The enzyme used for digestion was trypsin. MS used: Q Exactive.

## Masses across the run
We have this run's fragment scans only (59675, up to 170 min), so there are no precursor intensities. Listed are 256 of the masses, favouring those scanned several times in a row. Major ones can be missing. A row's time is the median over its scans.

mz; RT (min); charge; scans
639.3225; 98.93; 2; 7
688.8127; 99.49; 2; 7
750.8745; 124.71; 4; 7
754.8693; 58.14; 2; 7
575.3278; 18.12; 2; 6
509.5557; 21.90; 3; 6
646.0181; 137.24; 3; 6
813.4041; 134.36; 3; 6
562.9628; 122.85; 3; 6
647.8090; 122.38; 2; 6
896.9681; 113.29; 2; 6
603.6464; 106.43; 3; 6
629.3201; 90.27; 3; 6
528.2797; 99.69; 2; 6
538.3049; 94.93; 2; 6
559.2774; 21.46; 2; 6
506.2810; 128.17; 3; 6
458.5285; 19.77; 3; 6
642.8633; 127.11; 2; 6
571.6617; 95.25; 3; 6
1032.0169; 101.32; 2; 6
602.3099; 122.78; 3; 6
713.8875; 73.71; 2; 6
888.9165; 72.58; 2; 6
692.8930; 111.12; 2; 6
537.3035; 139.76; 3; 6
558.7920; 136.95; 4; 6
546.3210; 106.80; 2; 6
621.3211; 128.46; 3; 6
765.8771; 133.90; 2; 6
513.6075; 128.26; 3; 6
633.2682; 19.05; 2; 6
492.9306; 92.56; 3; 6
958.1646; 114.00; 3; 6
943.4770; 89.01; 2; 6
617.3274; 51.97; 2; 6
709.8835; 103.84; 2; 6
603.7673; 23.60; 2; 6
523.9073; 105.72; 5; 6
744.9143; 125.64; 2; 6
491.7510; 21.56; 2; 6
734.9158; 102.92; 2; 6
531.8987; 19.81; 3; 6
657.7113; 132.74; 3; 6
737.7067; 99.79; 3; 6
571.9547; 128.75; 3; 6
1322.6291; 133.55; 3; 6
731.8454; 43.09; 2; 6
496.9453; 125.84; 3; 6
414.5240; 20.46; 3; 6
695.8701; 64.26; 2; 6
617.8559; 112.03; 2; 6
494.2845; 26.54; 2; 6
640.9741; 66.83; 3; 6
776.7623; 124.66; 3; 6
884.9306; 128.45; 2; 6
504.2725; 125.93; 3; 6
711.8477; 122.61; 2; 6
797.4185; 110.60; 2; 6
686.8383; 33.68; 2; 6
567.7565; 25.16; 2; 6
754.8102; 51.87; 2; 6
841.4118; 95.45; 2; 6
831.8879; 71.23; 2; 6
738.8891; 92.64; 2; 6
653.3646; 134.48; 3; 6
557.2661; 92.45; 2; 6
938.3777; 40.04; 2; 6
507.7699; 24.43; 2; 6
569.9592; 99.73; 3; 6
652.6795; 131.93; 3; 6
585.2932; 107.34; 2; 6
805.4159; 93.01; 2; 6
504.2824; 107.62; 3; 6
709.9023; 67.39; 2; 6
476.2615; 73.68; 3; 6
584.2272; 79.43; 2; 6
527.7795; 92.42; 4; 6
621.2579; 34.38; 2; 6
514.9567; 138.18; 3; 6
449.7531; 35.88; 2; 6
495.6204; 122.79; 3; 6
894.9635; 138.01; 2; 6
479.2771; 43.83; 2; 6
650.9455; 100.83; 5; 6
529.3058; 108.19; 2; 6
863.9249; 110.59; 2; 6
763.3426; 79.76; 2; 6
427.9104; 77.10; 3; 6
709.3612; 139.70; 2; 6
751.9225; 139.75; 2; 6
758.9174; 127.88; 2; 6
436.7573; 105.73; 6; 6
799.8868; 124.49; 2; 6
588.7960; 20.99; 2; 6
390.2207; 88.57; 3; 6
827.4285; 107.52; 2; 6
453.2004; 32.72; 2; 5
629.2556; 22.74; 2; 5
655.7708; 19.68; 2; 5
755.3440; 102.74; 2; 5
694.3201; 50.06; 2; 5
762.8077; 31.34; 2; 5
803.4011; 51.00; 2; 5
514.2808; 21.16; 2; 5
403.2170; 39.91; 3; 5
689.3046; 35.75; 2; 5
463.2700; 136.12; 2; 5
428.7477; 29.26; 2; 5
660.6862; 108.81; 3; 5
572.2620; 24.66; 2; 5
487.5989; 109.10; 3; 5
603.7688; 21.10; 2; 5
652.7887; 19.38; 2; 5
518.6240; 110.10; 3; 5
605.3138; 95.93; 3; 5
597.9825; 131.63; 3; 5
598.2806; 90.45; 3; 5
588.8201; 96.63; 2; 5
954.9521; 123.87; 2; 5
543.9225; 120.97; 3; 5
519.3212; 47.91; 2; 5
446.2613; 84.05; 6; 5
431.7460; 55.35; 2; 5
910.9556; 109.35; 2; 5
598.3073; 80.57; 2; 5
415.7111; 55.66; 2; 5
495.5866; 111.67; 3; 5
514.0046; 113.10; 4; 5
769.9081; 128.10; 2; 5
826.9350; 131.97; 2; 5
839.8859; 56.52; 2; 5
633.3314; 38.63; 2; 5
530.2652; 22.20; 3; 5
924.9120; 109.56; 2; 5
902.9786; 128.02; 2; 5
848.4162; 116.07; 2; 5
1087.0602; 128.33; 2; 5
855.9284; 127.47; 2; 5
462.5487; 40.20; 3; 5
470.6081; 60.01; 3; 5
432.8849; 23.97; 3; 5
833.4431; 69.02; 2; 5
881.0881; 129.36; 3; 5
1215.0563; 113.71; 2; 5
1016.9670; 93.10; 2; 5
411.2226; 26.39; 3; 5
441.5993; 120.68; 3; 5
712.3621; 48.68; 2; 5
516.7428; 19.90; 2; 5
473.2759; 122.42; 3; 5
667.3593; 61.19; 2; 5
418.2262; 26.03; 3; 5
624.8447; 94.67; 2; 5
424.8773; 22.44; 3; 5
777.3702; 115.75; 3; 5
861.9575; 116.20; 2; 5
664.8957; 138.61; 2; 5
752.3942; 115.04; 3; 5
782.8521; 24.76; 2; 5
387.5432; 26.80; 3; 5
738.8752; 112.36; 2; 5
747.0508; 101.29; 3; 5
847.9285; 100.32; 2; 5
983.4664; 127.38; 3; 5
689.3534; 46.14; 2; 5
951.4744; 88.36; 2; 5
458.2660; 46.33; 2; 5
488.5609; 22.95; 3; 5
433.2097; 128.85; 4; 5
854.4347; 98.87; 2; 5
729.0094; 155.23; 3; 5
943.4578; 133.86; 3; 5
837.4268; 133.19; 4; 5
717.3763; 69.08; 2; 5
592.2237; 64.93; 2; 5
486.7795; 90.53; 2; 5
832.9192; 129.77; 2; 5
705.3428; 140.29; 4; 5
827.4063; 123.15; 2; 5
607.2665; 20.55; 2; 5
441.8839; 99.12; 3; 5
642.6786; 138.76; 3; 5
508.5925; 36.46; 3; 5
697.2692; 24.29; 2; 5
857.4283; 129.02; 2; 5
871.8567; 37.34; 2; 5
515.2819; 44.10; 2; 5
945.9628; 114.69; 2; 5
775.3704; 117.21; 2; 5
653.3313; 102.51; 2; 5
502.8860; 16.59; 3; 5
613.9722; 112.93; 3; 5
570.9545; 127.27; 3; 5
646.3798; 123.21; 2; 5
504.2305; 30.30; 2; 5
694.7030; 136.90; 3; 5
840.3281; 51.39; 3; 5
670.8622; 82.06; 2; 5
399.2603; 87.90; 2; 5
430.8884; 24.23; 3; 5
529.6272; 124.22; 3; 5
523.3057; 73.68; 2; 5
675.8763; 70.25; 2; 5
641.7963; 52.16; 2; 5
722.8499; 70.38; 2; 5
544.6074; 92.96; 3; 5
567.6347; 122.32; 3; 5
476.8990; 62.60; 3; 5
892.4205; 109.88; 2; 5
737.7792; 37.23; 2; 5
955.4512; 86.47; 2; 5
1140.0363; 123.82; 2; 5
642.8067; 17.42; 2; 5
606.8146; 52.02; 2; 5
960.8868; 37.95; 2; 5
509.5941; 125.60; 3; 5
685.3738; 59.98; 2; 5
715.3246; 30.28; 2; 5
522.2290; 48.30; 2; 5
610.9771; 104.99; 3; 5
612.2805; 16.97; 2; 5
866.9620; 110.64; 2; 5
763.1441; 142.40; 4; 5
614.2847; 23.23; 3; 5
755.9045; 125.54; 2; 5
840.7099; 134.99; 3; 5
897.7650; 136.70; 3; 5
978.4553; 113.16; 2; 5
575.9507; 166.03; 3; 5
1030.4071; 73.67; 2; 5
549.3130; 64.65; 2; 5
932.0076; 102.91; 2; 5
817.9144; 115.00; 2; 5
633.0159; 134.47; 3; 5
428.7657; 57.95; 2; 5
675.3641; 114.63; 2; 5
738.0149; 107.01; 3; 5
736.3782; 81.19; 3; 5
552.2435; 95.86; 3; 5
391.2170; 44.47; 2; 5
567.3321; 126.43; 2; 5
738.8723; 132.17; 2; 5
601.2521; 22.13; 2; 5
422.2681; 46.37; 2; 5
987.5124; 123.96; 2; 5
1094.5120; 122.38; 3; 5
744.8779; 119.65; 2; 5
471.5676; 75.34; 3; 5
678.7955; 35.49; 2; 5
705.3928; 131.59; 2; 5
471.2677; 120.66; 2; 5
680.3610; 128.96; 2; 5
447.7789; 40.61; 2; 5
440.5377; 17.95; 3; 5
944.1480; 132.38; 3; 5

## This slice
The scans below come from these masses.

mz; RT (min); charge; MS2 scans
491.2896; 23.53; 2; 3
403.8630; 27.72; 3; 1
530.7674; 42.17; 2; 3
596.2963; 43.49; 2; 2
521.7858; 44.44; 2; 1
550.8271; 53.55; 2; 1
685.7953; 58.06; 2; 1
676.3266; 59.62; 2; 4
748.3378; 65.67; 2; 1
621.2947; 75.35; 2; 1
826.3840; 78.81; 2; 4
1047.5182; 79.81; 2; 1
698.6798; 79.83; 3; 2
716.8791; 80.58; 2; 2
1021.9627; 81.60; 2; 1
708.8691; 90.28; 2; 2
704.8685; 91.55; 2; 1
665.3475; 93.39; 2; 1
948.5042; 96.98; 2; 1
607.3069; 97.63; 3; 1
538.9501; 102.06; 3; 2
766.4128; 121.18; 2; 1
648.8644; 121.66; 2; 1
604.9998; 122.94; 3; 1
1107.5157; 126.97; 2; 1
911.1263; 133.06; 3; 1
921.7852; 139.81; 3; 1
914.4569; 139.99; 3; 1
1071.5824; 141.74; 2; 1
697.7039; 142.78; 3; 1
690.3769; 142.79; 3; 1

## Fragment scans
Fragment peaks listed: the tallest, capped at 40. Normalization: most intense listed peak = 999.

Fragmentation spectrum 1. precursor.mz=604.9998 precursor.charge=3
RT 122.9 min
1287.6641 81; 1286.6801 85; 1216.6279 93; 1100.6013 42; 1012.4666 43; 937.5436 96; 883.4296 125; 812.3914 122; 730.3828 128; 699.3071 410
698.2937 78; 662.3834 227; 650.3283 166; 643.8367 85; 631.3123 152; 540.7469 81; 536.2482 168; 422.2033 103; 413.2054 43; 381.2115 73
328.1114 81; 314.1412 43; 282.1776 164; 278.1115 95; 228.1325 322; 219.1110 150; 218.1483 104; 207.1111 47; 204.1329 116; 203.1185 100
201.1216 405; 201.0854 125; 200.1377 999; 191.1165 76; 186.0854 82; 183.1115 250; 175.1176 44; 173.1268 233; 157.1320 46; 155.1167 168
Sequences that fit:
#1 NIVTVADYFKPALYAK (highly likely)
Peak annotations: {"200.1377": "a2", "201.1216": "y2-NH3", "228.1325": "b2", "662.3834": "y6", "282.1776": "internal PAL", "218.1483": "y2", "937.5436": "y8", "643.8367": "y11++", "1286.6801": "y11", "381.2115": "y3", "1100.6013": "y9"}

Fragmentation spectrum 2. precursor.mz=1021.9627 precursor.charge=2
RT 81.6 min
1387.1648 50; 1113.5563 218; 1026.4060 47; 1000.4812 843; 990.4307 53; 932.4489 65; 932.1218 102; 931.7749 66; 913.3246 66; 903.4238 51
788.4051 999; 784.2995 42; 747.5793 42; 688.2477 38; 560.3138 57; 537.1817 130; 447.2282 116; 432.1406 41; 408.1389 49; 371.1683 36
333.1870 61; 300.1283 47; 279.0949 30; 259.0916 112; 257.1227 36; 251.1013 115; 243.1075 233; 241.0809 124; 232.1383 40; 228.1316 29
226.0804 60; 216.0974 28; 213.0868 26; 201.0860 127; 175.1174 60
Sequences that fit:
#1 NQGADSDNQLPDPMLNTGR (almost certain)
Peak annotations: {"788.4051": "y7", "1000.4812": "y9", "243.1075": "b2", "1113.5563": "y10", "447.2282": "y4", "913.3246": "b9-NH3", "333.1870": "y3", "175.1174": "y1", "226.0804": "b2-NH3", "560.3138": "y5", "903.4238": "y8", "1026.4060": "b10-NH3", "300.1283": "b3", "232.1383": "y2", "688.2477": "b7", "371.1683": "b4", "257.1227": "internal QGA", "228.1316": "internal LN", "216.0974": "internal NT", "213.0868": "internal PD"}

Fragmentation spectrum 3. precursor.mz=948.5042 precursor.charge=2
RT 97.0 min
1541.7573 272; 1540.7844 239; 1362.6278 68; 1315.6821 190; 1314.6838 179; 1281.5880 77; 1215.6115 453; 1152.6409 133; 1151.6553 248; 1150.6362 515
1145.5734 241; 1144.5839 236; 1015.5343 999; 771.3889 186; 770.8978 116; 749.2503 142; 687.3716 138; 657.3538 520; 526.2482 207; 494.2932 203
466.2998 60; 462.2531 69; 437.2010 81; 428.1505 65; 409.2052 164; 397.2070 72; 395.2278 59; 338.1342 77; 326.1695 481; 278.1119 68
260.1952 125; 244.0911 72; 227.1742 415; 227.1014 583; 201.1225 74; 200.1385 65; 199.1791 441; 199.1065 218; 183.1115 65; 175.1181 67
Sequences that fit:
#1 ILEPEVAEPNQTLSDLK (almost certain)
Peak annotations: {"1015.5343": "y9", "326.1695": "internal PEV", "1215.6115": "y11", "199.1791": "a2", "227.1742": "b2", "1540.7844": "y14", "1144.5839": "y10", "526.2482": "internal PEVAE", "1315.6821": "y12 isotope", "1314.6838": "y12", "260.1952": "y2", "770.8978": "y14++", "397.2070": "internal PEVA", "462.2531": "y4"}

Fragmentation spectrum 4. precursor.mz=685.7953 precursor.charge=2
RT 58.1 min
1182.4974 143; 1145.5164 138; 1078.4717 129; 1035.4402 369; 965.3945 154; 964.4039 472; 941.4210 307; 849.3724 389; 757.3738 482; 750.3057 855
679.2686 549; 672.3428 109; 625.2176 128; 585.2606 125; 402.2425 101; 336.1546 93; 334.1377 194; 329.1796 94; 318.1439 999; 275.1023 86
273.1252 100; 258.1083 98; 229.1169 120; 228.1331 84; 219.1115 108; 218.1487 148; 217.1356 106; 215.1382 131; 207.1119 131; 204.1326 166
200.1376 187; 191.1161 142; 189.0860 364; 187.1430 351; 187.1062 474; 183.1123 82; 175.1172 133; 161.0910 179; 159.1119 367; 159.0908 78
Sequences that fit:
#1 TSFADVAGC[+57.0215]DEAK (almost certain)
Peak annotations: {"318.1439": "b3-H2O", "750.3057": "y7", "679.2686": "y6", "964.4039": "y9", "849.3724": "y8", "1035.4402": "y10", "189.0860": "b2", "334.1377": "internal FAD", "200.1376": "y2-H2O", "161.0910": "a2", "218.1487": "y2", "1182.4974": "y11", "191.1161": "internal FA-CO", "219.1115": "internal FA", "329.1796": "y3-H2O", "336.1546": "b3", "228.1331": "internal VAG"}

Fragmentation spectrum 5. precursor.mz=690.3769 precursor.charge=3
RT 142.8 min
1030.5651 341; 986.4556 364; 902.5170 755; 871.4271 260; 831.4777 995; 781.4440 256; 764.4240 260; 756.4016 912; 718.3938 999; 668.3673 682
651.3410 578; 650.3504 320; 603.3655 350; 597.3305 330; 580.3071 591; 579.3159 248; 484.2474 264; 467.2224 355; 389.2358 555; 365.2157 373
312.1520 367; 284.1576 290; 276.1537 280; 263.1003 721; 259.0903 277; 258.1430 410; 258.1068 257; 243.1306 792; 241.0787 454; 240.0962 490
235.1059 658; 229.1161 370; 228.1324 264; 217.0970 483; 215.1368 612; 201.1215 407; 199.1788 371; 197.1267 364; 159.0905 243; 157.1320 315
Sequences that fit:
#1 QIQNLALEEQAIDTILEK (almost certain)
Peak annotations: {"718.3938": "y6", "831.4777": "y7", "243.1306": "internal LE", "902.5170": "y8", "668.3673": "b6", "215.1368": "internal TI", "580.3071": "y10++", "651.3410": "b6-NH3", "389.2358": "y3", "240.0962": "internal EQ-H2O", "241.0787": "internal EE-H2O", "258.1430": "y2-H2O", "201.1215": "internal ID-CO", "229.1161": "internal ID", "197.1267": "internal TI-H2O", "467.2224": "b4-NH3", "603.3655": "y5", "1030.5651": "y9", "597.3305": "b5", "650.3504": "b6-H2O", "276.1537": "y2", "259.0903": "internal EE", "228.1324": "internal NL", "484.2474": "b4", "764.4240": "b7-NH3", "258.1068": "internal EQ", "781.4440": "b7", "579.3159": "b5-H2O"}

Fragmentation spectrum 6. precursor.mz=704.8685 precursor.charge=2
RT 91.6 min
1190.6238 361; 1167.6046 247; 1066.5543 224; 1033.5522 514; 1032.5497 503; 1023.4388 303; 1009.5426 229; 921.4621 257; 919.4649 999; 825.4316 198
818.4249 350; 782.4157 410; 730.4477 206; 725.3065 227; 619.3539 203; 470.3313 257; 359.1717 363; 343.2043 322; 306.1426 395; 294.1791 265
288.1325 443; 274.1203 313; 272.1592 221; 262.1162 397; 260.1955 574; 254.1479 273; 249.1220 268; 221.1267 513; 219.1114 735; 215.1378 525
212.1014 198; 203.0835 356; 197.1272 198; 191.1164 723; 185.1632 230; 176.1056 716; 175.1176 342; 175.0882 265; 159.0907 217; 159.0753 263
Sequences that fit:
#1 FASALTTNDDILK (almost certain)
Peak annotations: {"919.4649": "y8", "219.1114": "b2", "191.1164": "a2", "260.1955": "y2", "1033.5522": "y9 isotope", "1032.5497": "y9", "288.1325": "b3-H2O", "306.1426": "b3", "359.1717": "b4-H2O", "1190.6238": "y11", "818.4249": "y7", "254.1479": "internal SAL-H2O", "272.1592": "internal SAL"}

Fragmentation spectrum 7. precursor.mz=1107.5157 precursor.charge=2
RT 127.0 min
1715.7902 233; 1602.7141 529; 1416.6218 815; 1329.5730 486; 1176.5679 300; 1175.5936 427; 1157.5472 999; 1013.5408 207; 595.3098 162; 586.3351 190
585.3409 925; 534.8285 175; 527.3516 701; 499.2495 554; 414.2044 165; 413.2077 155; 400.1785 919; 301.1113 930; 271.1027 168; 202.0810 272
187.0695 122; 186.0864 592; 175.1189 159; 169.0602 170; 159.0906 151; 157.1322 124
Sequences that fit:
#1 NADVVLWSGDPFSSYTQAEK (highly likely)
Peak annotations: {"1157.5472": "y10", "301.1113": "b3", "400.1785": "b4", "1416.6218": "y13", "186.0864": "b2", "499.2495": "b5", "1602.7141": "y14", "1329.5730": "y12", "1715.7902": "y15", "169.0602": "b2-NH3", "595.3098": "b6-NH3", "159.0906": "imm W", "187.0695": "internal AD"}

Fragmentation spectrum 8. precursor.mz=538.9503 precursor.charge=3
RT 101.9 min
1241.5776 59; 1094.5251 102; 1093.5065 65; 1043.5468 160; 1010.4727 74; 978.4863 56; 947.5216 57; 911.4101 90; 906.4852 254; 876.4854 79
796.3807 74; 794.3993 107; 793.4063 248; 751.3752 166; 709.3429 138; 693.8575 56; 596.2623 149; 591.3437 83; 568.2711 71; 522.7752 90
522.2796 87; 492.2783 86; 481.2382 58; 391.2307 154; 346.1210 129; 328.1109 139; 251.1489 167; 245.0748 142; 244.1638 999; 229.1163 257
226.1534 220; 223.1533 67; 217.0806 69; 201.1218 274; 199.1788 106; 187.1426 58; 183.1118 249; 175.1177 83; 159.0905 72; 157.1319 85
Sequences that fit:
#1 LDETLHLSDVTFPK (almost certain)
Peak annotations: {"244.1638": "y2", "201.1218": "a2", "229.1163": "b2", "906.4852": "y8", "793.4063": "y7", "226.1534": "y2-H2O", "251.1489": "internal LH", "751.3752": "y13++", "1043.5468": "y9", "391.2307": "y3", "245.0748": "internal DE", "328.1109": "internal DET-H2O", "709.3429": "b6", "346.1210": "internal DET", "522.2796": "y9++", "492.2783": "y4", "591.3437": "y5", "217.0806": "internal DE-CO", "223.1533": "internal LH-CO", "481.2382": "internal ETLH", "693.8575": "y12++"}

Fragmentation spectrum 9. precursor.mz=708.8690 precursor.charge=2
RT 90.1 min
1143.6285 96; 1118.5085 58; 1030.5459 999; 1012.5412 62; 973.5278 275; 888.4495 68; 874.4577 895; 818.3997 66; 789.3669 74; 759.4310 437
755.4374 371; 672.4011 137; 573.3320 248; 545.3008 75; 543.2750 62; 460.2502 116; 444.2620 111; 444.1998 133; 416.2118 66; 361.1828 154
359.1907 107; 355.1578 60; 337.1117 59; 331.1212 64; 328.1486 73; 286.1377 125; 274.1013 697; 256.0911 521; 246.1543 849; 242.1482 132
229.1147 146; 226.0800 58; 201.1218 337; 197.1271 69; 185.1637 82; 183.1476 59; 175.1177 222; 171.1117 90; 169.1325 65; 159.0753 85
Sequences that fit:
#1 ASDLGVDSVIVDAR (almost certain)
Peak annotations: {"1030.5459": "y10", "874.4577": "y8", "246.1543": "y2", "274.1013": "b3", "256.0911": "b3-H2O", "759.4310": "y7", "201.1218": "internal DL-CO", "973.5278": "y9", "573.3320": "y5", "175.1177": "y1", "361.1828": "y3", "229.1147": "internal DL", "672.4011": "y6", "286.1377": "internal DLG", "460.2502": "y4", "1143.6285": "y11", "171.1117": "internal LG", "159.0753": "b2", "543.2750": "b6", "1012.5412": "y10-H2O"}

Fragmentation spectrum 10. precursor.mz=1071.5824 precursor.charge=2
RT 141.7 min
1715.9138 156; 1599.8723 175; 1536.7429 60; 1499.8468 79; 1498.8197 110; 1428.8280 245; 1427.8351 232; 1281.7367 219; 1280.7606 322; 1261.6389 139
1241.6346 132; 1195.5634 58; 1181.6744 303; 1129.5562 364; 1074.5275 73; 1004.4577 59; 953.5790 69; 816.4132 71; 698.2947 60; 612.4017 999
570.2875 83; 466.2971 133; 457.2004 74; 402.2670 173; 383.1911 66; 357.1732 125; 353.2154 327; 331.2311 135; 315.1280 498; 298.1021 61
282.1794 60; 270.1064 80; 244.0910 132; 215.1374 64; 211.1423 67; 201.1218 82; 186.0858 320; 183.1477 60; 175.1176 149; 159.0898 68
Sequences that fit:
#1 ANEIDTAFVDINNIPIAAIK (highly likely)
Peak annotations: {"612.4017": "y6", "315.1280": "b3", "353.2154": "internal PIAA", "1280.7606": "y12", "186.0858": "b2", "1181.6744": "y11", "402.2670": "y4", "331.2311": "y3", "466.2971": "internal PIAAI", "244.0910": "internal NE", "357.1732": "internal NEI", "457.2004": "internal DINN", "953.5790": "y9", "211.1423": "internal IP", "298.1021": "b3-NH3", "698.2947": "b7-NH3", "183.1477": "internal IP-CO", "282.1794": "internal PIA"}

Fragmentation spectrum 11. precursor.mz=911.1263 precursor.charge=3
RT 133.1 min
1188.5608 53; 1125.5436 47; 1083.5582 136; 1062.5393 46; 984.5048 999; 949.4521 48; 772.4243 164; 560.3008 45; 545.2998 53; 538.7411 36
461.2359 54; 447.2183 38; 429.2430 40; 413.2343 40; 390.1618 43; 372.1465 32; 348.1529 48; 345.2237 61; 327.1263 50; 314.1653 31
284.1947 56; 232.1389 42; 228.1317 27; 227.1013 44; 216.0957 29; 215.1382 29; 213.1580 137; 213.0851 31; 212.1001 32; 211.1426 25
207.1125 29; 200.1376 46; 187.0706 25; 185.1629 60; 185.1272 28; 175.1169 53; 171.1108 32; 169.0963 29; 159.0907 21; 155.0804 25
Sequences that fit:
#1 VLAEFPEYLSQDQQVPDNLAELGR (almost certain)
Peak annotations: {"984.5048": "y9", "772.4243": "y7", "213.1580": "b2", "1083.5582": "y10", "345.2237": "y3", "185.1629": "a2", "284.1947": "b3", "461.2359": "internal LAEF", "175.1169": "y1", "545.2998": "y5", "327.1263": "internal PDN", "348.1529": "internal AEF", "949.4521": "b8", "200.1376": "internal QV-CO", "1062.5393": "b9", "560.3008": "b5", "227.1013": "internal PE", "390.1618": "internal PEY", "232.1389": "y2", "413.2343": "b4", "372.1465": "internal QDQ", "171.1108": "internal LG", "213.0851": "internal PD", "216.0957": "internal SQ", "185.1272": "internal LA", "228.1317": "internal QV"}

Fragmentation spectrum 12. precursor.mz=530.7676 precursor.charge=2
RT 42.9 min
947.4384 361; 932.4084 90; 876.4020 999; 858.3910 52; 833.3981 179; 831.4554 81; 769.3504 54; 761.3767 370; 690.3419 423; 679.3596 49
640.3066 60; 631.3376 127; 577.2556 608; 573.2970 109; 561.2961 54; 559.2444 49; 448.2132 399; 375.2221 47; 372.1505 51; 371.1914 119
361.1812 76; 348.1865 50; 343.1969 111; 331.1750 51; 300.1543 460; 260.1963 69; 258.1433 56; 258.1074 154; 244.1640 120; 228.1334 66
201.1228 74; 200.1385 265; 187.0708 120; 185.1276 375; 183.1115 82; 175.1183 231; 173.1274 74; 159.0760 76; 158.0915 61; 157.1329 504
Sequences that fit:
#1 LADALESGER (almost certain)
Peak annotations: {"876.4020": "y8", "577.2556": "y5", "157.1329": "a2", "300.1543": "b3", "690.3419": "y6", "448.2132": "y4", "185.1276": "b2", "761.3767": "y7", "947.4384": "y9", "175.1183": "y1", "258.1074": "internal ADA", "187.0708": "internal AD", "371.1914": "b4", "343.1969": "a4", "361.1812": "y3", "159.0760": "internal AD-CO", "158.0915": "y1-NH3", "858.3910": "y8-H2O", "559.2444": "y5-H2O"}

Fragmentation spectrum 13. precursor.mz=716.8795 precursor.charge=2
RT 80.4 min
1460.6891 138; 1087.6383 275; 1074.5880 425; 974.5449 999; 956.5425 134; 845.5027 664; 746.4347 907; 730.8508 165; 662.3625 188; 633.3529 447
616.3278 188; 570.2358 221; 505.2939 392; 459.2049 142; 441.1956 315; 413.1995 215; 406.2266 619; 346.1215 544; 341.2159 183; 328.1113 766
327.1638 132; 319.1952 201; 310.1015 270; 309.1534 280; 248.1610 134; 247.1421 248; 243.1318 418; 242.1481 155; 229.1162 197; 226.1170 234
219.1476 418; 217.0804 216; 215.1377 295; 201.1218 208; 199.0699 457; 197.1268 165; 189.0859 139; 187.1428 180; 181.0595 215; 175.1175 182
Sequences that fit:
#1 ESEIEVIQVSATK (almost certain)
Peak annotations: {"974.5449": "y9", "746.4347": "y7", "328.1113": "b3-H2O", "845.5027": "y8", "406.2266": "y4", "346.1215": "b3", "199.0699": "b2-H2O", "633.3529": "y6", "243.1318": "internal EI", "505.2939": "y5", "441.1956": "b4-H2O", "215.1377": "internal EI-CO", "570.2358": "b5-H2O", "217.0804": "b2", "201.1218": "internal EV-CO", "319.1952": "y3", "229.1162": "internal EV", "616.3278": "y6-NH3", "341.2159": "internal VIQ", "242.1481": "internal IQ", "459.2049": "b4", "189.0859": "a2", "248.1610": "y2", "956.5425": "y9-H2O"}

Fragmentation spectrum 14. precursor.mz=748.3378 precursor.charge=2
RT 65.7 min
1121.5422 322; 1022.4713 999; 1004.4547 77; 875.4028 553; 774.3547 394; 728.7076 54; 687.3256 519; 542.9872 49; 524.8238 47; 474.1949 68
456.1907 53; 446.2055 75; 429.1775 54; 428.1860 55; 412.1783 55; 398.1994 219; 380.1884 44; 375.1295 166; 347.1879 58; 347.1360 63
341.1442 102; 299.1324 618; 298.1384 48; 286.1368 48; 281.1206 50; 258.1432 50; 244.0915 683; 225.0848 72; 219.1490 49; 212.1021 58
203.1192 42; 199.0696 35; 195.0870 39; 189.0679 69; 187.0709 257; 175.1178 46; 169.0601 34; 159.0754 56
Sequences that fit:
#1 GEGMVFTSPNEAEK (almost certain)
Peak annotations: {"1022.4713": "y9", "244.0915": "b3", "299.1324": "internal SPN", "875.4028": "y8", "687.3256": "y6", "774.3547": "y7", "1121.5422": "y10", "187.0709": "b2", "375.1295": "b4", "341.1442": "internal PNE", "1004.4547": "y9-H2O", "446.2055": "a5", "189.0679": "internal GM", "474.1949": "b5", "347.1360": "a4", "212.1021": "internal PN", "347.1879": "y3", "159.0754": "a2", "412.1783": "internal PNEA", "456.1907": "b5-H2O", "258.1432": "y2-H2O", "281.1206": "internal SPN-H2O", "286.1368": "internal TSP", "169.0601": "b2-H2O"}

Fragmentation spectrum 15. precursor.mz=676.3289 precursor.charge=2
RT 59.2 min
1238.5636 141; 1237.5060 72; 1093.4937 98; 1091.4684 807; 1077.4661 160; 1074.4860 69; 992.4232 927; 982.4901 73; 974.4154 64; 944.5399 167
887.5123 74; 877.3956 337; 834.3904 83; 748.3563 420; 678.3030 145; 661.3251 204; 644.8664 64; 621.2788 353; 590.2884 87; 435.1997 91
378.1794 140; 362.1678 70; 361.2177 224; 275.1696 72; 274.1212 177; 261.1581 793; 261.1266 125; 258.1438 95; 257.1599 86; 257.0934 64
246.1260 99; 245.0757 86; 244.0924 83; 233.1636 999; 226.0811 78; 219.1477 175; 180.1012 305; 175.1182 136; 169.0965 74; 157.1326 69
Sequences that fit:
#1 IFVDESANDSVR (almost certain)
Peak annotations: {"233.1636": "a2", "992.4232": "y9", "261.1581": "b2", "748.3563": "y7", "877.3956": "y8", "361.2177": "y3", "661.3251": "y6", "1238.5636": "y11", "175.1182": "y1", "590.2884": "y5", "245.0757": "internal DE", "257.1599": "y2-NH3", "362.1678": "internal FVD", "974.4154": "b9-NH3"}

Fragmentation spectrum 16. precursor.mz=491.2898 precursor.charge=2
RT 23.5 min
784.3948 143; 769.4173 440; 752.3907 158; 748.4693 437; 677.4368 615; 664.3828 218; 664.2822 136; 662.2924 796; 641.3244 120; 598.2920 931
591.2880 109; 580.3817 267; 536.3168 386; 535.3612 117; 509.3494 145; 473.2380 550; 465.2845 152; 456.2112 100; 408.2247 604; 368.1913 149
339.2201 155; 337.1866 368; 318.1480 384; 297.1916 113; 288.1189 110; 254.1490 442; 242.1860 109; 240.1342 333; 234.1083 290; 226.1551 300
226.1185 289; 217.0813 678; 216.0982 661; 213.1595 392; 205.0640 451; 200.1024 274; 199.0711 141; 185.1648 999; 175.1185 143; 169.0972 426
Sequences that fit:
#1 VLKPAPAAQS (more likely than not)
Peak annotations: {"185.1648": "a2", "217.0813": "y2-NH3", "216.0982": "y2-H2O", "677.4368": "b7", "408.2247": "internal PAPAA", "473.2380": "y5", "769.4173": "y8", "748.4693": "b8", "169.0972": "internal PA", "213.1595": "b2", "337.1866": "internal PAPA", "240.1342": "internal APA", "226.1551": "internal KP", "234.1083": "y2", "200.1024": "internal AQ", "752.3907": "y8-NH3", "339.2201": "b7++", "368.1913": "internal PAAQ", "509.3494": "b5", "641.3244": "y7", "297.1916": "internal KPA", "288.1189": "y3-NH3", "242.1860": "internal LK", "456.2112": "y5-NH3"}

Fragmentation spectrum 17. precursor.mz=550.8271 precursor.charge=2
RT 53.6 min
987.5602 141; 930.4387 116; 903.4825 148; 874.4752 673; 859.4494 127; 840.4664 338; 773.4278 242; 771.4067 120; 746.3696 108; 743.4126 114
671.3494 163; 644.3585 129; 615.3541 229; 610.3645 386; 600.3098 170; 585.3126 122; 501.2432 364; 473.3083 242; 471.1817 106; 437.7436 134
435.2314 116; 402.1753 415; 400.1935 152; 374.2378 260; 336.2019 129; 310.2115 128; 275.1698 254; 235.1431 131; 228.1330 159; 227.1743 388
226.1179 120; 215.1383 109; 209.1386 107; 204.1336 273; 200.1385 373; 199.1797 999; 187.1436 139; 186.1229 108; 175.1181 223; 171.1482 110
Sequences that fit:
#1 ILTYHVVAGK (almost certain)
Peak annotations: {"199.1797": "a2", "874.4752": "y8", "402.1753": "internal TYH", "227.1743": "b2", "610.3645": "y6", "501.2432": "internal TYHV", "204.1336": "y2", "374.2378": "y4", "275.1698": "y3", "773.4278": "y7", "473.3083": "y5", "228.1330": "internal VAG", "400.1935": "internal YHV", "987.5602": "y9", "187.1436": "internal LT-CO", "437.7436": "y8++", "336.2019": "internal HVV", "310.2115": "b3-H2O", "215.1383": "internal LT", "186.1229": "y2-H2O"}

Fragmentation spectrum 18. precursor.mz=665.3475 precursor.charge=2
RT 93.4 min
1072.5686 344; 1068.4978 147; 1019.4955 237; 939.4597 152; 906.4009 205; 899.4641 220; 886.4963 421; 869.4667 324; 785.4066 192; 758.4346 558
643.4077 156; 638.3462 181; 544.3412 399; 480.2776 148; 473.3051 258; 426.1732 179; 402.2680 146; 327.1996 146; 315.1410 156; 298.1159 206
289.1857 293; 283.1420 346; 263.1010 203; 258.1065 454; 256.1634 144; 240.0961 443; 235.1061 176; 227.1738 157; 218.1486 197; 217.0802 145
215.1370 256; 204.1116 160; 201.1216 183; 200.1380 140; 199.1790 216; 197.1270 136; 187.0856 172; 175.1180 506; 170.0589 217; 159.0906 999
Sequences that fit:
#1 EQWQDVAALAAK (highly likely)
Peak annotations: {"159.0906": "imm W", "758.4346": "y8", "258.1065": "b2", "240.0961": "b2-H2O", "886.4963": "y9", "544.3412": "y6", "1072.5686": "y10", "869.4667": "y9-NH3", "289.1857": "y3", "473.3051": "y5", "218.1486": "y2", "201.1216": "y2-NH3", "426.1732": "b3-H2O", "643.4077": "y7", "315.1410": "internal QW", "327.1996": "internal AALA", "402.2680": "y4", "256.1634": "internal AAL", "200.1380": "y2-H2O"}

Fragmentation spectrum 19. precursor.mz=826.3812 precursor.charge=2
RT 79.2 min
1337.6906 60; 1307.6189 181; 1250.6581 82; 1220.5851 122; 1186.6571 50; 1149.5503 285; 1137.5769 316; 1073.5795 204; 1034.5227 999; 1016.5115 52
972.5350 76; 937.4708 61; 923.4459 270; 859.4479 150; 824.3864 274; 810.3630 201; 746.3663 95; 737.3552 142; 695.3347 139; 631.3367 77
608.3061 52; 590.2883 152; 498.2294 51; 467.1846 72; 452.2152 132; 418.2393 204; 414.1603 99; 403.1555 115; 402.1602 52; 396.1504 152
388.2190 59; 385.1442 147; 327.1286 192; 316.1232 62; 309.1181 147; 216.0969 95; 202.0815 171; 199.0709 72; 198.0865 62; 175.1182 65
Sequences that fit:
#1 ESQSADPLSFGDTAAR (almost certain)
Peak annotations: {"1034.5227": "y10", "1149.5503": "y11", "824.3864": "y8", "418.2393": "y4", "810.3630": "b8-H2O", "327.1286": "b3-H2O", "1307.6189": "y13", "590.2883": "y6", "737.3552": "y7", "1220.5851": "y12", "414.1603": "b4-H2O", "216.0969": "internal SQ", "199.0709": "b2-H2O", "175.1182": "y1", "198.0865": "internal SQ-H2O", "937.4708": "y9", "402.1602": "internal QSAD", "1016.5115": "y10-H2O"}

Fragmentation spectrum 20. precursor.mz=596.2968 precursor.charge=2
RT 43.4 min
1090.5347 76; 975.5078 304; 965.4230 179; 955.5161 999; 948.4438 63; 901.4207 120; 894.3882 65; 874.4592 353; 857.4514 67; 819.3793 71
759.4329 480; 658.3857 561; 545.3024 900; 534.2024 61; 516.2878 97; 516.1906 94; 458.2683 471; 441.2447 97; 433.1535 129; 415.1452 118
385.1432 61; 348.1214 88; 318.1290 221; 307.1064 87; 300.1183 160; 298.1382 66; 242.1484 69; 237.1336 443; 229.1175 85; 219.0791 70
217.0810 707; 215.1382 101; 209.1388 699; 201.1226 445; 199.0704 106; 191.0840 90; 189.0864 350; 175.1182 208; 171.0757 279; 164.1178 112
Sequences that fit:
#1 TDTDTLSPSVR (almost certain)
Peak annotations: {"545.3024": "y5", "217.0810": "b2", "658.3857": "y6", "759.4329": "y7", "458.2683": "y4", "201.1226": "internal LS", "874.4592": "y8", "189.0864": "a2", "975.5078": "y9", "318.1290": "b3", "175.1182": "y1", "300.1183": "b3-H2O", "433.1535": "b4", "415.1452": "b4-H2O", "199.0704": "b2-H2O", "215.1382": "internal TL", "441.2447": "y4-NH3", "516.1906": "b5-H2O", "1090.5347": "y10", "534.2024": "b5"}

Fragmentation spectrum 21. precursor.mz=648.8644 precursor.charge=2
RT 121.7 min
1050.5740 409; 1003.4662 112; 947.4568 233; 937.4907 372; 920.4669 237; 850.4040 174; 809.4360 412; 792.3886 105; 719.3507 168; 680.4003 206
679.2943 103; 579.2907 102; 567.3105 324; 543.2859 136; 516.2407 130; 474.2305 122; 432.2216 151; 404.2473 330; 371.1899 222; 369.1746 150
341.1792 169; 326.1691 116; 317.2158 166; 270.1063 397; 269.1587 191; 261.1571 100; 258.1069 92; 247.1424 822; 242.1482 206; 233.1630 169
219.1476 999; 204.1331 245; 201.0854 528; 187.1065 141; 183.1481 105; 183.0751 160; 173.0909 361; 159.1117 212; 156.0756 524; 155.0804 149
Sequences that fit:
#1 VFLQEIYSLGK (almost certain)
Peak annotations: {"219.1476": "a2", "247.1424": "b2", "809.4360": "y7", "1050.5740": "y9", "937.4907": "y8", "404.2473": "y4", "567.3105": "y5", "204.1331": "y2", "920.4669": "y8-NH3", "371.1899": "internal LQE", "242.1482": "internal LQ", "680.4003": "y6", "233.1630": "internal FL-CO", "317.2158": "y3", "187.1065": "y2-NH3", "261.1571": "internal FL", "258.1069": "internal QE"}

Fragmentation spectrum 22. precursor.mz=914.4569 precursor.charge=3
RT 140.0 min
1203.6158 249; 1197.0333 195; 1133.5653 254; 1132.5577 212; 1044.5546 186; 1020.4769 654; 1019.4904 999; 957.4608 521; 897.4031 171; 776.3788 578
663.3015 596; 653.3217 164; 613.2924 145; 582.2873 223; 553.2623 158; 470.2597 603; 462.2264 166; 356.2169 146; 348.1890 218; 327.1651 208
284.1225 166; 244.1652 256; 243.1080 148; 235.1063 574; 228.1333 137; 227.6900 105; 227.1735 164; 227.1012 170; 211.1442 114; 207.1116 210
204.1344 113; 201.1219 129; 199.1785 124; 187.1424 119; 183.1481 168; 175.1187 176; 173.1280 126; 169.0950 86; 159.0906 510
Sequences that fit:
#1 SFLGPEPSAAPIENQALGWLNSNGSGK (highly likely)
Peak annotations: {"1019.4904": "y10", "663.3015": "y7", "776.3788": "y8", "235.1063": "b2", "957.4608": "b10", "159.0906": "imm W", "1133.5653": "y11 isotope", "1203.6158": "y12", "582.2873": "internal PIENQ", "348.1890": "b3", "1132.5577": "y11", "207.1116": "a2", "327.1651": "internal PSAA", "227.1012": "internal PE", "183.1481": "internal PI-CO", "462.2264": "y5", "284.1225": "internal GPE", "653.3217": "internal PIENQA", "243.1080": "internal NQ", "613.2924": "b6-H2O", "228.1333": "internal LN", "211.1442": "internal PI", "204.1344": "y2", "169.0950": "internal AP"}

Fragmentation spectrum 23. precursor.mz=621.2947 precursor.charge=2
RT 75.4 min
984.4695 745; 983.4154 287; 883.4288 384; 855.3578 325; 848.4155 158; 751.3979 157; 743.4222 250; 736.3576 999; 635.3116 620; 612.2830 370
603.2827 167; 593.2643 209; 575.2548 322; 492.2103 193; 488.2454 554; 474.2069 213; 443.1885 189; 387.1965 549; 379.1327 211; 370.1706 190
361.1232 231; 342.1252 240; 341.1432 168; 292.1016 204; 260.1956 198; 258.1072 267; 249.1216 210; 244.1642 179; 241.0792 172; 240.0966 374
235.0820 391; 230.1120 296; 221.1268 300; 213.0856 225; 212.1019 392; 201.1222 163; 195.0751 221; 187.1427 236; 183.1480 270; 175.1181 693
Sequences that fit:
#1 QETFTFTPDR (almost certain)
Peak annotations: {"736.3576": "y6", "984.4695": "y8", "175.1181": "y1", "635.3116": "y5", "488.2454": "y4", "387.1965": "y3", "883.4288": "y7", "240.0966": "b2-H2O", "612.2830": "precursor-H2O++", "221.1268": "internal TF-CO", "230.1120": "a2", "258.1072": "b2", "342.1252": "b3-NH3", "213.0856": "internal PD", "249.1216": "internal TF", "370.1706": "y3-NH3", "241.0792": "b2-NH3", "341.1432": "b3-H2O"}

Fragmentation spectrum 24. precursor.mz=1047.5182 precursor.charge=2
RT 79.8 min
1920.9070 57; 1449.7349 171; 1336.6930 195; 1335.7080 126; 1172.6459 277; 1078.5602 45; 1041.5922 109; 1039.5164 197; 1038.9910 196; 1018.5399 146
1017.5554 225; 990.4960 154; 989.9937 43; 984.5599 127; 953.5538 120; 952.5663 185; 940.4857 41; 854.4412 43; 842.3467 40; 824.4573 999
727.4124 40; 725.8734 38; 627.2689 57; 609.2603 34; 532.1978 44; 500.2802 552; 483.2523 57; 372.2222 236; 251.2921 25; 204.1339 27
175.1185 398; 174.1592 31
Sequences that fit:
#1 DTGNGSLNYGYKPGGIPIDR (almost certain)
Peak annotations: {"824.4573": "y8", "500.2802": "y4", "175.1185": "y1", "1172.6459": "y11", "1038.9910": "precursor-NH3++", "952.5663": "y9", "1449.7349": "y13", "1335.7080": "y12", "483.2523": "y4-NH3", "627.2689": "b7-H2O", "532.1978": "b6", "989.9937": "y19++", "727.4124": "y7"}

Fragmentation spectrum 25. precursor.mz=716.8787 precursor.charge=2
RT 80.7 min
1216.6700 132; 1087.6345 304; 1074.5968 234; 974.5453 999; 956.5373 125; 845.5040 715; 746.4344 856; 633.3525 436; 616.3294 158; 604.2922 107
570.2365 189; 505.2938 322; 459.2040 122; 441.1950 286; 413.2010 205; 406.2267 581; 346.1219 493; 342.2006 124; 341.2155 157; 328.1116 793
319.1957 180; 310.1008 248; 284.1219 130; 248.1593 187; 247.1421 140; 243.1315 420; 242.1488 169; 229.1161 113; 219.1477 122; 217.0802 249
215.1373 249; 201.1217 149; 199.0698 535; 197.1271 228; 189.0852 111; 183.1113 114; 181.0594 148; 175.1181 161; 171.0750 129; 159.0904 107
Same precursor as scan 13 and at about the same time. Shared peaks include that scan's y2, y3, y4, y5, y6, y7, y8 and y9.
Sequences that fit:
#1 ESEIEVIQVSATK (almost certain)
Peak annotations: {"974.5453": "y9", "746.4344": "y7", "328.1116": "b3-H2O", "845.5040": "y8", "406.2267": "y4", "199.0698": "b2-H2O", "346.1219": "b3", "633.3525": "y6", "243.1315": "internal EI", "505.2938": "y5", "1087.6345": "y10", "441.1950": "b4-H2O", "215.1373": "internal EI-CO", "217.0802": "b2", "570.2365": "b5-H2O", "248.1593": "y2", "319.1957": "y3", "242.1488": "internal IQ", "616.3294": "y6-NH3", "341.2155": "internal VIQ", "201.1217": "internal EV-CO", "1216.6700": "y11", "956.5373": "y9-H2O", "342.2006": "internal IEV", "459.2040": "b4", "229.1161": "internal EV", "189.0852": "a2"}

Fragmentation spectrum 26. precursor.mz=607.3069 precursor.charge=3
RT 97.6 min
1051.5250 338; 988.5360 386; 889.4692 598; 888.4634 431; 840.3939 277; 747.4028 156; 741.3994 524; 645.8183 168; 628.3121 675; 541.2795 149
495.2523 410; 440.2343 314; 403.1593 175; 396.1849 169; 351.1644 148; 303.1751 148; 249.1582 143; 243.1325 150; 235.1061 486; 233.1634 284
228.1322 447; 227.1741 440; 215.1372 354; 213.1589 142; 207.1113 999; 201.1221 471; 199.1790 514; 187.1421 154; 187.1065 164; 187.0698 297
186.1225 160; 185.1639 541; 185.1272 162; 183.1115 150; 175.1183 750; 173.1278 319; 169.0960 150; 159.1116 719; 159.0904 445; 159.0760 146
Sequences that fit:
#1 EGLNVQQYFISTHGAR (almost certain)
Peak annotations: {"175.1183": "y1", "628.3121": "y6", "741.3994": "y7", "888.4634": "y8", "495.2523": "b5-H2O", "1051.5250": "y9", "440.2343": "y4", "187.0698": "b2", "396.1849": "b4-H2O", "645.8183": "y11-NH3++", "541.2795": "y5", "303.1751": "y3", "159.0760": "a2"}

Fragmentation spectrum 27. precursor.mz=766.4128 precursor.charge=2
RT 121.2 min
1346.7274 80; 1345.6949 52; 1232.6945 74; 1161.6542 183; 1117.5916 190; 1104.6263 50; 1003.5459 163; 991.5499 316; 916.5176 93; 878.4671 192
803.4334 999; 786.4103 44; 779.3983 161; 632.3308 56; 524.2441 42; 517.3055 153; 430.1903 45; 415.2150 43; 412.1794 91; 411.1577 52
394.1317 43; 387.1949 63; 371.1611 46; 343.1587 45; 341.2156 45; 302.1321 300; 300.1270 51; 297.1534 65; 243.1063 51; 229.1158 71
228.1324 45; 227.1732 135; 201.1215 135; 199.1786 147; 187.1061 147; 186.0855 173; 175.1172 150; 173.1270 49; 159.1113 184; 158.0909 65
Sequences that fit:
#1 SVDLNSIPFAAIER (almost certain)
Peak annotations: {"803.4334": "y7", "302.1321": "b3", "1117.5916": "y10", "159.1113": "a2", "1003.5459": "y9", "175.1172": "y1", "187.1061": "b2", "201.1215": "internal SI", "916.5176": "y8", "229.1158": "internal DL", "158.0909": "y1-NH3", "1345.6949": "y12", "173.1270": "internal SI-CO", "343.1587": "internal DLN", "430.1903": "internal DLNS", "228.1324": "internal LN", "786.4103": "y7-NH3", "415.2150": "b4"}

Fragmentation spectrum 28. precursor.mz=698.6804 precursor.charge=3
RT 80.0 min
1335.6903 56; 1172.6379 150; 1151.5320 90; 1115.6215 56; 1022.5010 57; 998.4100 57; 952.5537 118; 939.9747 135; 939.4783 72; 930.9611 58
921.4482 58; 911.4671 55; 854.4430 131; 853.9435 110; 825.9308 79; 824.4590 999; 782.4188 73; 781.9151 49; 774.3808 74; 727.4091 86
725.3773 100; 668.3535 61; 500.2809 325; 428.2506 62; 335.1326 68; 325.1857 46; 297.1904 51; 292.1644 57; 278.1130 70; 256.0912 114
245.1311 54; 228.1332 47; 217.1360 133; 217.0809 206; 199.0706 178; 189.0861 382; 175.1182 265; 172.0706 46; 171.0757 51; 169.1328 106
Same neutral mass as scan 24, at another charge and at about the same time. Shared peaks include that scan's y1, y4, y7, y8, y9, y11 and y12.
Sequences that fit:
#1 DTGNGSLNYGYKPGGIPIDR (almost certain)
Peak annotations: {"824.4590": "y8", "189.0861": "a2", "500.2809": "y4", "175.1182": "y1", "217.0809": "b2", "199.0706": "b2-H2O", "1172.6379": "y11", "939.9747": "y18++ isotope", "854.4430": "y16++ isotope", "952.5537": "y9", "256.0912": "b3-H2O", "853.9435": "y16++", "725.3773": "y13++", "727.4091": "y7", "782.4188": "y14++ isotope", "939.4783": "y18++", "278.1130": "internal NY", "335.1326": "internal NYG", "668.3535": "y12++", "930.9611": "y18-NH3++", "292.1644": "internal YK", "1335.6903": "y12", "1115.6215": "y10", "781.9151": "y14++", "228.1332": "internal LN", "172.0706": "internal GN", "325.1857": "internal PGGI"}

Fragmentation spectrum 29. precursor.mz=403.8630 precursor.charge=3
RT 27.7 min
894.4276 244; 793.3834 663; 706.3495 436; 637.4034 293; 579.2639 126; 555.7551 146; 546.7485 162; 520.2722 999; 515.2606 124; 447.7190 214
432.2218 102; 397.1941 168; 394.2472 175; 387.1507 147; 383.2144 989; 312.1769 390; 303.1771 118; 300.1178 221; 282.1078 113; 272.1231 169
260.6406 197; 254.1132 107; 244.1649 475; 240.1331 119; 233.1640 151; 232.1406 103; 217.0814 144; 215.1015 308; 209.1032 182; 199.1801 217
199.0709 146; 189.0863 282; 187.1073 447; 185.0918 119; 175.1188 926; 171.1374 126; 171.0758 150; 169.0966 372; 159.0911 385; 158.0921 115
Sequences that fit:
#1 VDTTSWHAHR (almost certain)
Peak annotations: {"520.2722": "y4", "383.2144": "y3", "175.1188": "y1", "793.3834": "y6", "187.1073": "a2", "706.3495": "y5", "312.1769": "y2", "159.0911": "imm W", "215.1015": "b2", "189.0863": "internal TS", "894.4276": "y7", "447.7190": "y7++", "260.6406": "y4++", "209.1032": "internal HA", "397.1941": "y6++", "546.7485": "y9-H2O++", "171.0758": "internal TS-H2O", "199.0709": "internal DT-H2O", "555.7551": "y9++", "217.0814": "internal DT", "158.0921": "y1-NH3"}

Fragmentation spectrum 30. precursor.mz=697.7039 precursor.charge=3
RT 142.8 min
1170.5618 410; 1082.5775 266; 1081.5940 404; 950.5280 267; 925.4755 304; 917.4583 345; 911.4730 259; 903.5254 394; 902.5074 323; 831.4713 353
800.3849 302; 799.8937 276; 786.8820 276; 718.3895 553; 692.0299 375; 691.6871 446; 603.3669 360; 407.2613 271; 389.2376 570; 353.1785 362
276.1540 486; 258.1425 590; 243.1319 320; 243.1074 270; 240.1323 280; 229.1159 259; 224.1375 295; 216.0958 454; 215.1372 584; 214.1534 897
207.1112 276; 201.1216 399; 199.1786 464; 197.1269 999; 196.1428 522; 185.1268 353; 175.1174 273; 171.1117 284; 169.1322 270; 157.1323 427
Sequences that fit:
#1 QIQNLALEEQAIDTILEK with a sodium ion in place of a proton (+21.982 Da) (unlocalised) (about even)
Peak annotations: {"214.1534": "a2", "258.1425": "y2-H2O", "389.2376": "y3", "718.3895": "y6", "276.1540": "y2", "691.6871": "precursor-H2O+++", "692.0299": "precursor-NH3+++", "353.1785": "b3-NH3", "603.3669": "y5", "831.4713": "y7", "902.5074": "y8", "925.4755": "y16++", "224.1375": "b2-H2O"}

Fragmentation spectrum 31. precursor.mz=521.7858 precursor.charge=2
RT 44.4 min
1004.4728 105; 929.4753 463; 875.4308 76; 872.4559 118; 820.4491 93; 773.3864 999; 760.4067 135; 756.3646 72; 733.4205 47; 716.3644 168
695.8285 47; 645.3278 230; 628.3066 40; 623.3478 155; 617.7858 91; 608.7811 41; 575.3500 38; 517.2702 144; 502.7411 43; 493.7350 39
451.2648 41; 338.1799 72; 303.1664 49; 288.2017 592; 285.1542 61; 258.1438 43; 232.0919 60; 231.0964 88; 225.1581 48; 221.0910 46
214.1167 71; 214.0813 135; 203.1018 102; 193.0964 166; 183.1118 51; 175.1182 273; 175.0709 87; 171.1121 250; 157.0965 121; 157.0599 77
Sequences that fit:
#1 IGVGAQNDIR (almost certain)
Peak annotations: {"773.3864": "y7", "288.2017": "y2", "929.4753": "y9", "175.1182": "y1", "171.1121": "b2", "645.3278": "y5", "716.3644": "y6", "517.2702": "y4", "157.0965": "internal GV", "872.4559": "y8", "756.3646": "y7-NH3", "214.1167": "internal GVG", "285.1542": "internal GVGA", "628.3066": "y5-NH3"}

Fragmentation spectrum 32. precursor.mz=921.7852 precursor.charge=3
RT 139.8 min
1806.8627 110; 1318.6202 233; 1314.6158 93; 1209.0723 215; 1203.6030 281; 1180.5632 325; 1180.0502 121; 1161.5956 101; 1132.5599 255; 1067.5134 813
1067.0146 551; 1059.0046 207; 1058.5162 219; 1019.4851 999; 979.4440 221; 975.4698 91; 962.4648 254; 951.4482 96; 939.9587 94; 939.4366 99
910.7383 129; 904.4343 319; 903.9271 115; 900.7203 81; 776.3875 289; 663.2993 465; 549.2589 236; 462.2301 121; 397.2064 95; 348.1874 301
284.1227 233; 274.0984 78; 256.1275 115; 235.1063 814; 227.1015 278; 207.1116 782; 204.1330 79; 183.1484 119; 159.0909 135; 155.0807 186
Compared with scan 22, the neutral mass is about 21.98 Da heavier. Shared peaks include scan 22's b3, y2, y5, y7, y8, y10, y11 and y12.
Sequences that fit:
#1 SFLGPEPSAAPIENQALGWLNSNGSGK + a sodium ion in place of a proton (+21.982 Da) (site open) (highly likely)
Peak annotations: {"1019.4851": "y10", "235.1063": "b2", "1067.5134": "y21++ isotope", "207.1116": "a2", "1067.0146": "y21++", "663.2993": "y7", "348.1874": "b3", "776.3875": "y8", "1203.6030": "y12", "227.1015": "internal PE", "1132.5599": "y11", "962.4648": "y9", "549.2589": "y6", "1318.6202": "b13", "284.1227": "internal GPE", "155.0807": "internal GP", "159.0909": "imm W", "462.2301": "y5", "1180.0502": "y23++", "256.1275": "internal PSA", "903.9271": "y17++", "1806.8627": "y17", "397.2064": "internal LGPE", "204.1330": "y2"}

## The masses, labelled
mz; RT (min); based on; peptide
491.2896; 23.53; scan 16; VLKPAPAAQS (uncertain)
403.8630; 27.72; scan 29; VDTTSWHAHR
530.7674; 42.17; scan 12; LADALESGER
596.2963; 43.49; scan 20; TDTDTLSPSVR
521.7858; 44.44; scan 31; IGVGAQNDIR
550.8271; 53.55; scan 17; ILTYHVVAGK
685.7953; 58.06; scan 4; TSFADVAGC[+57.0215]DEAK
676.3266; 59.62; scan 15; IFVDESANDSVR
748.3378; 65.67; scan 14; GEGMVFTSPNEAEK
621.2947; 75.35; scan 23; QETFTFTPDR
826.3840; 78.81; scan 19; ESQSADPLSFGDTAAR
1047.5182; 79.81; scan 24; DTGNGSLNYGYKPGGIPIDR
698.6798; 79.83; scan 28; DTGNGSLNYGYKPGGIPIDR
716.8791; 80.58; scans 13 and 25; ESEIEVIQVSATK
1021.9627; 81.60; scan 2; NQGADSDNQLPDPMLNTGR
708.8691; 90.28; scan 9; ASDLGVDSVIVDAR
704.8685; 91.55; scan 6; FASALTTNDDILK
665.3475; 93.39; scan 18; EQWQDVAALAAK
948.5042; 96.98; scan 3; ILEPEVAEPNQTLSDLK
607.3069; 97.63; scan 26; EGLNVQQYFISTHGAR
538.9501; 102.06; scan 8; LDETLHLSDVTFPK
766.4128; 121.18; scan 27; SVDLNSIPFAAIER
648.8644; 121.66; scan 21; VFLQEIYSLGK
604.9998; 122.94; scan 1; NIVTVADYFKPALYAK
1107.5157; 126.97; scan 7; NADVVLWSGDPFSSYTQAEK
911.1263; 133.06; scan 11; VLAEFPEYLSQDQQVPDNLAELGR
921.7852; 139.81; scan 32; SFLGPEPSAAPIENQALGWLNSNGSGK with a sodium ion in place of a proton (+21.982 Da); the site is not settled
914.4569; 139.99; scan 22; SFLGPEPSAAPIENQALGWLNSNGSGK
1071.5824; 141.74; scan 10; ANEIDTAFVDINNIPIAAIK
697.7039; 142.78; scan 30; QIQNLALEEQAIDTILEK + a sodium ion in place of a proton (+21.982 Da) (site open) (only a guess)
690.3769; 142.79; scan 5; QIQNLALEEQAIDTILEK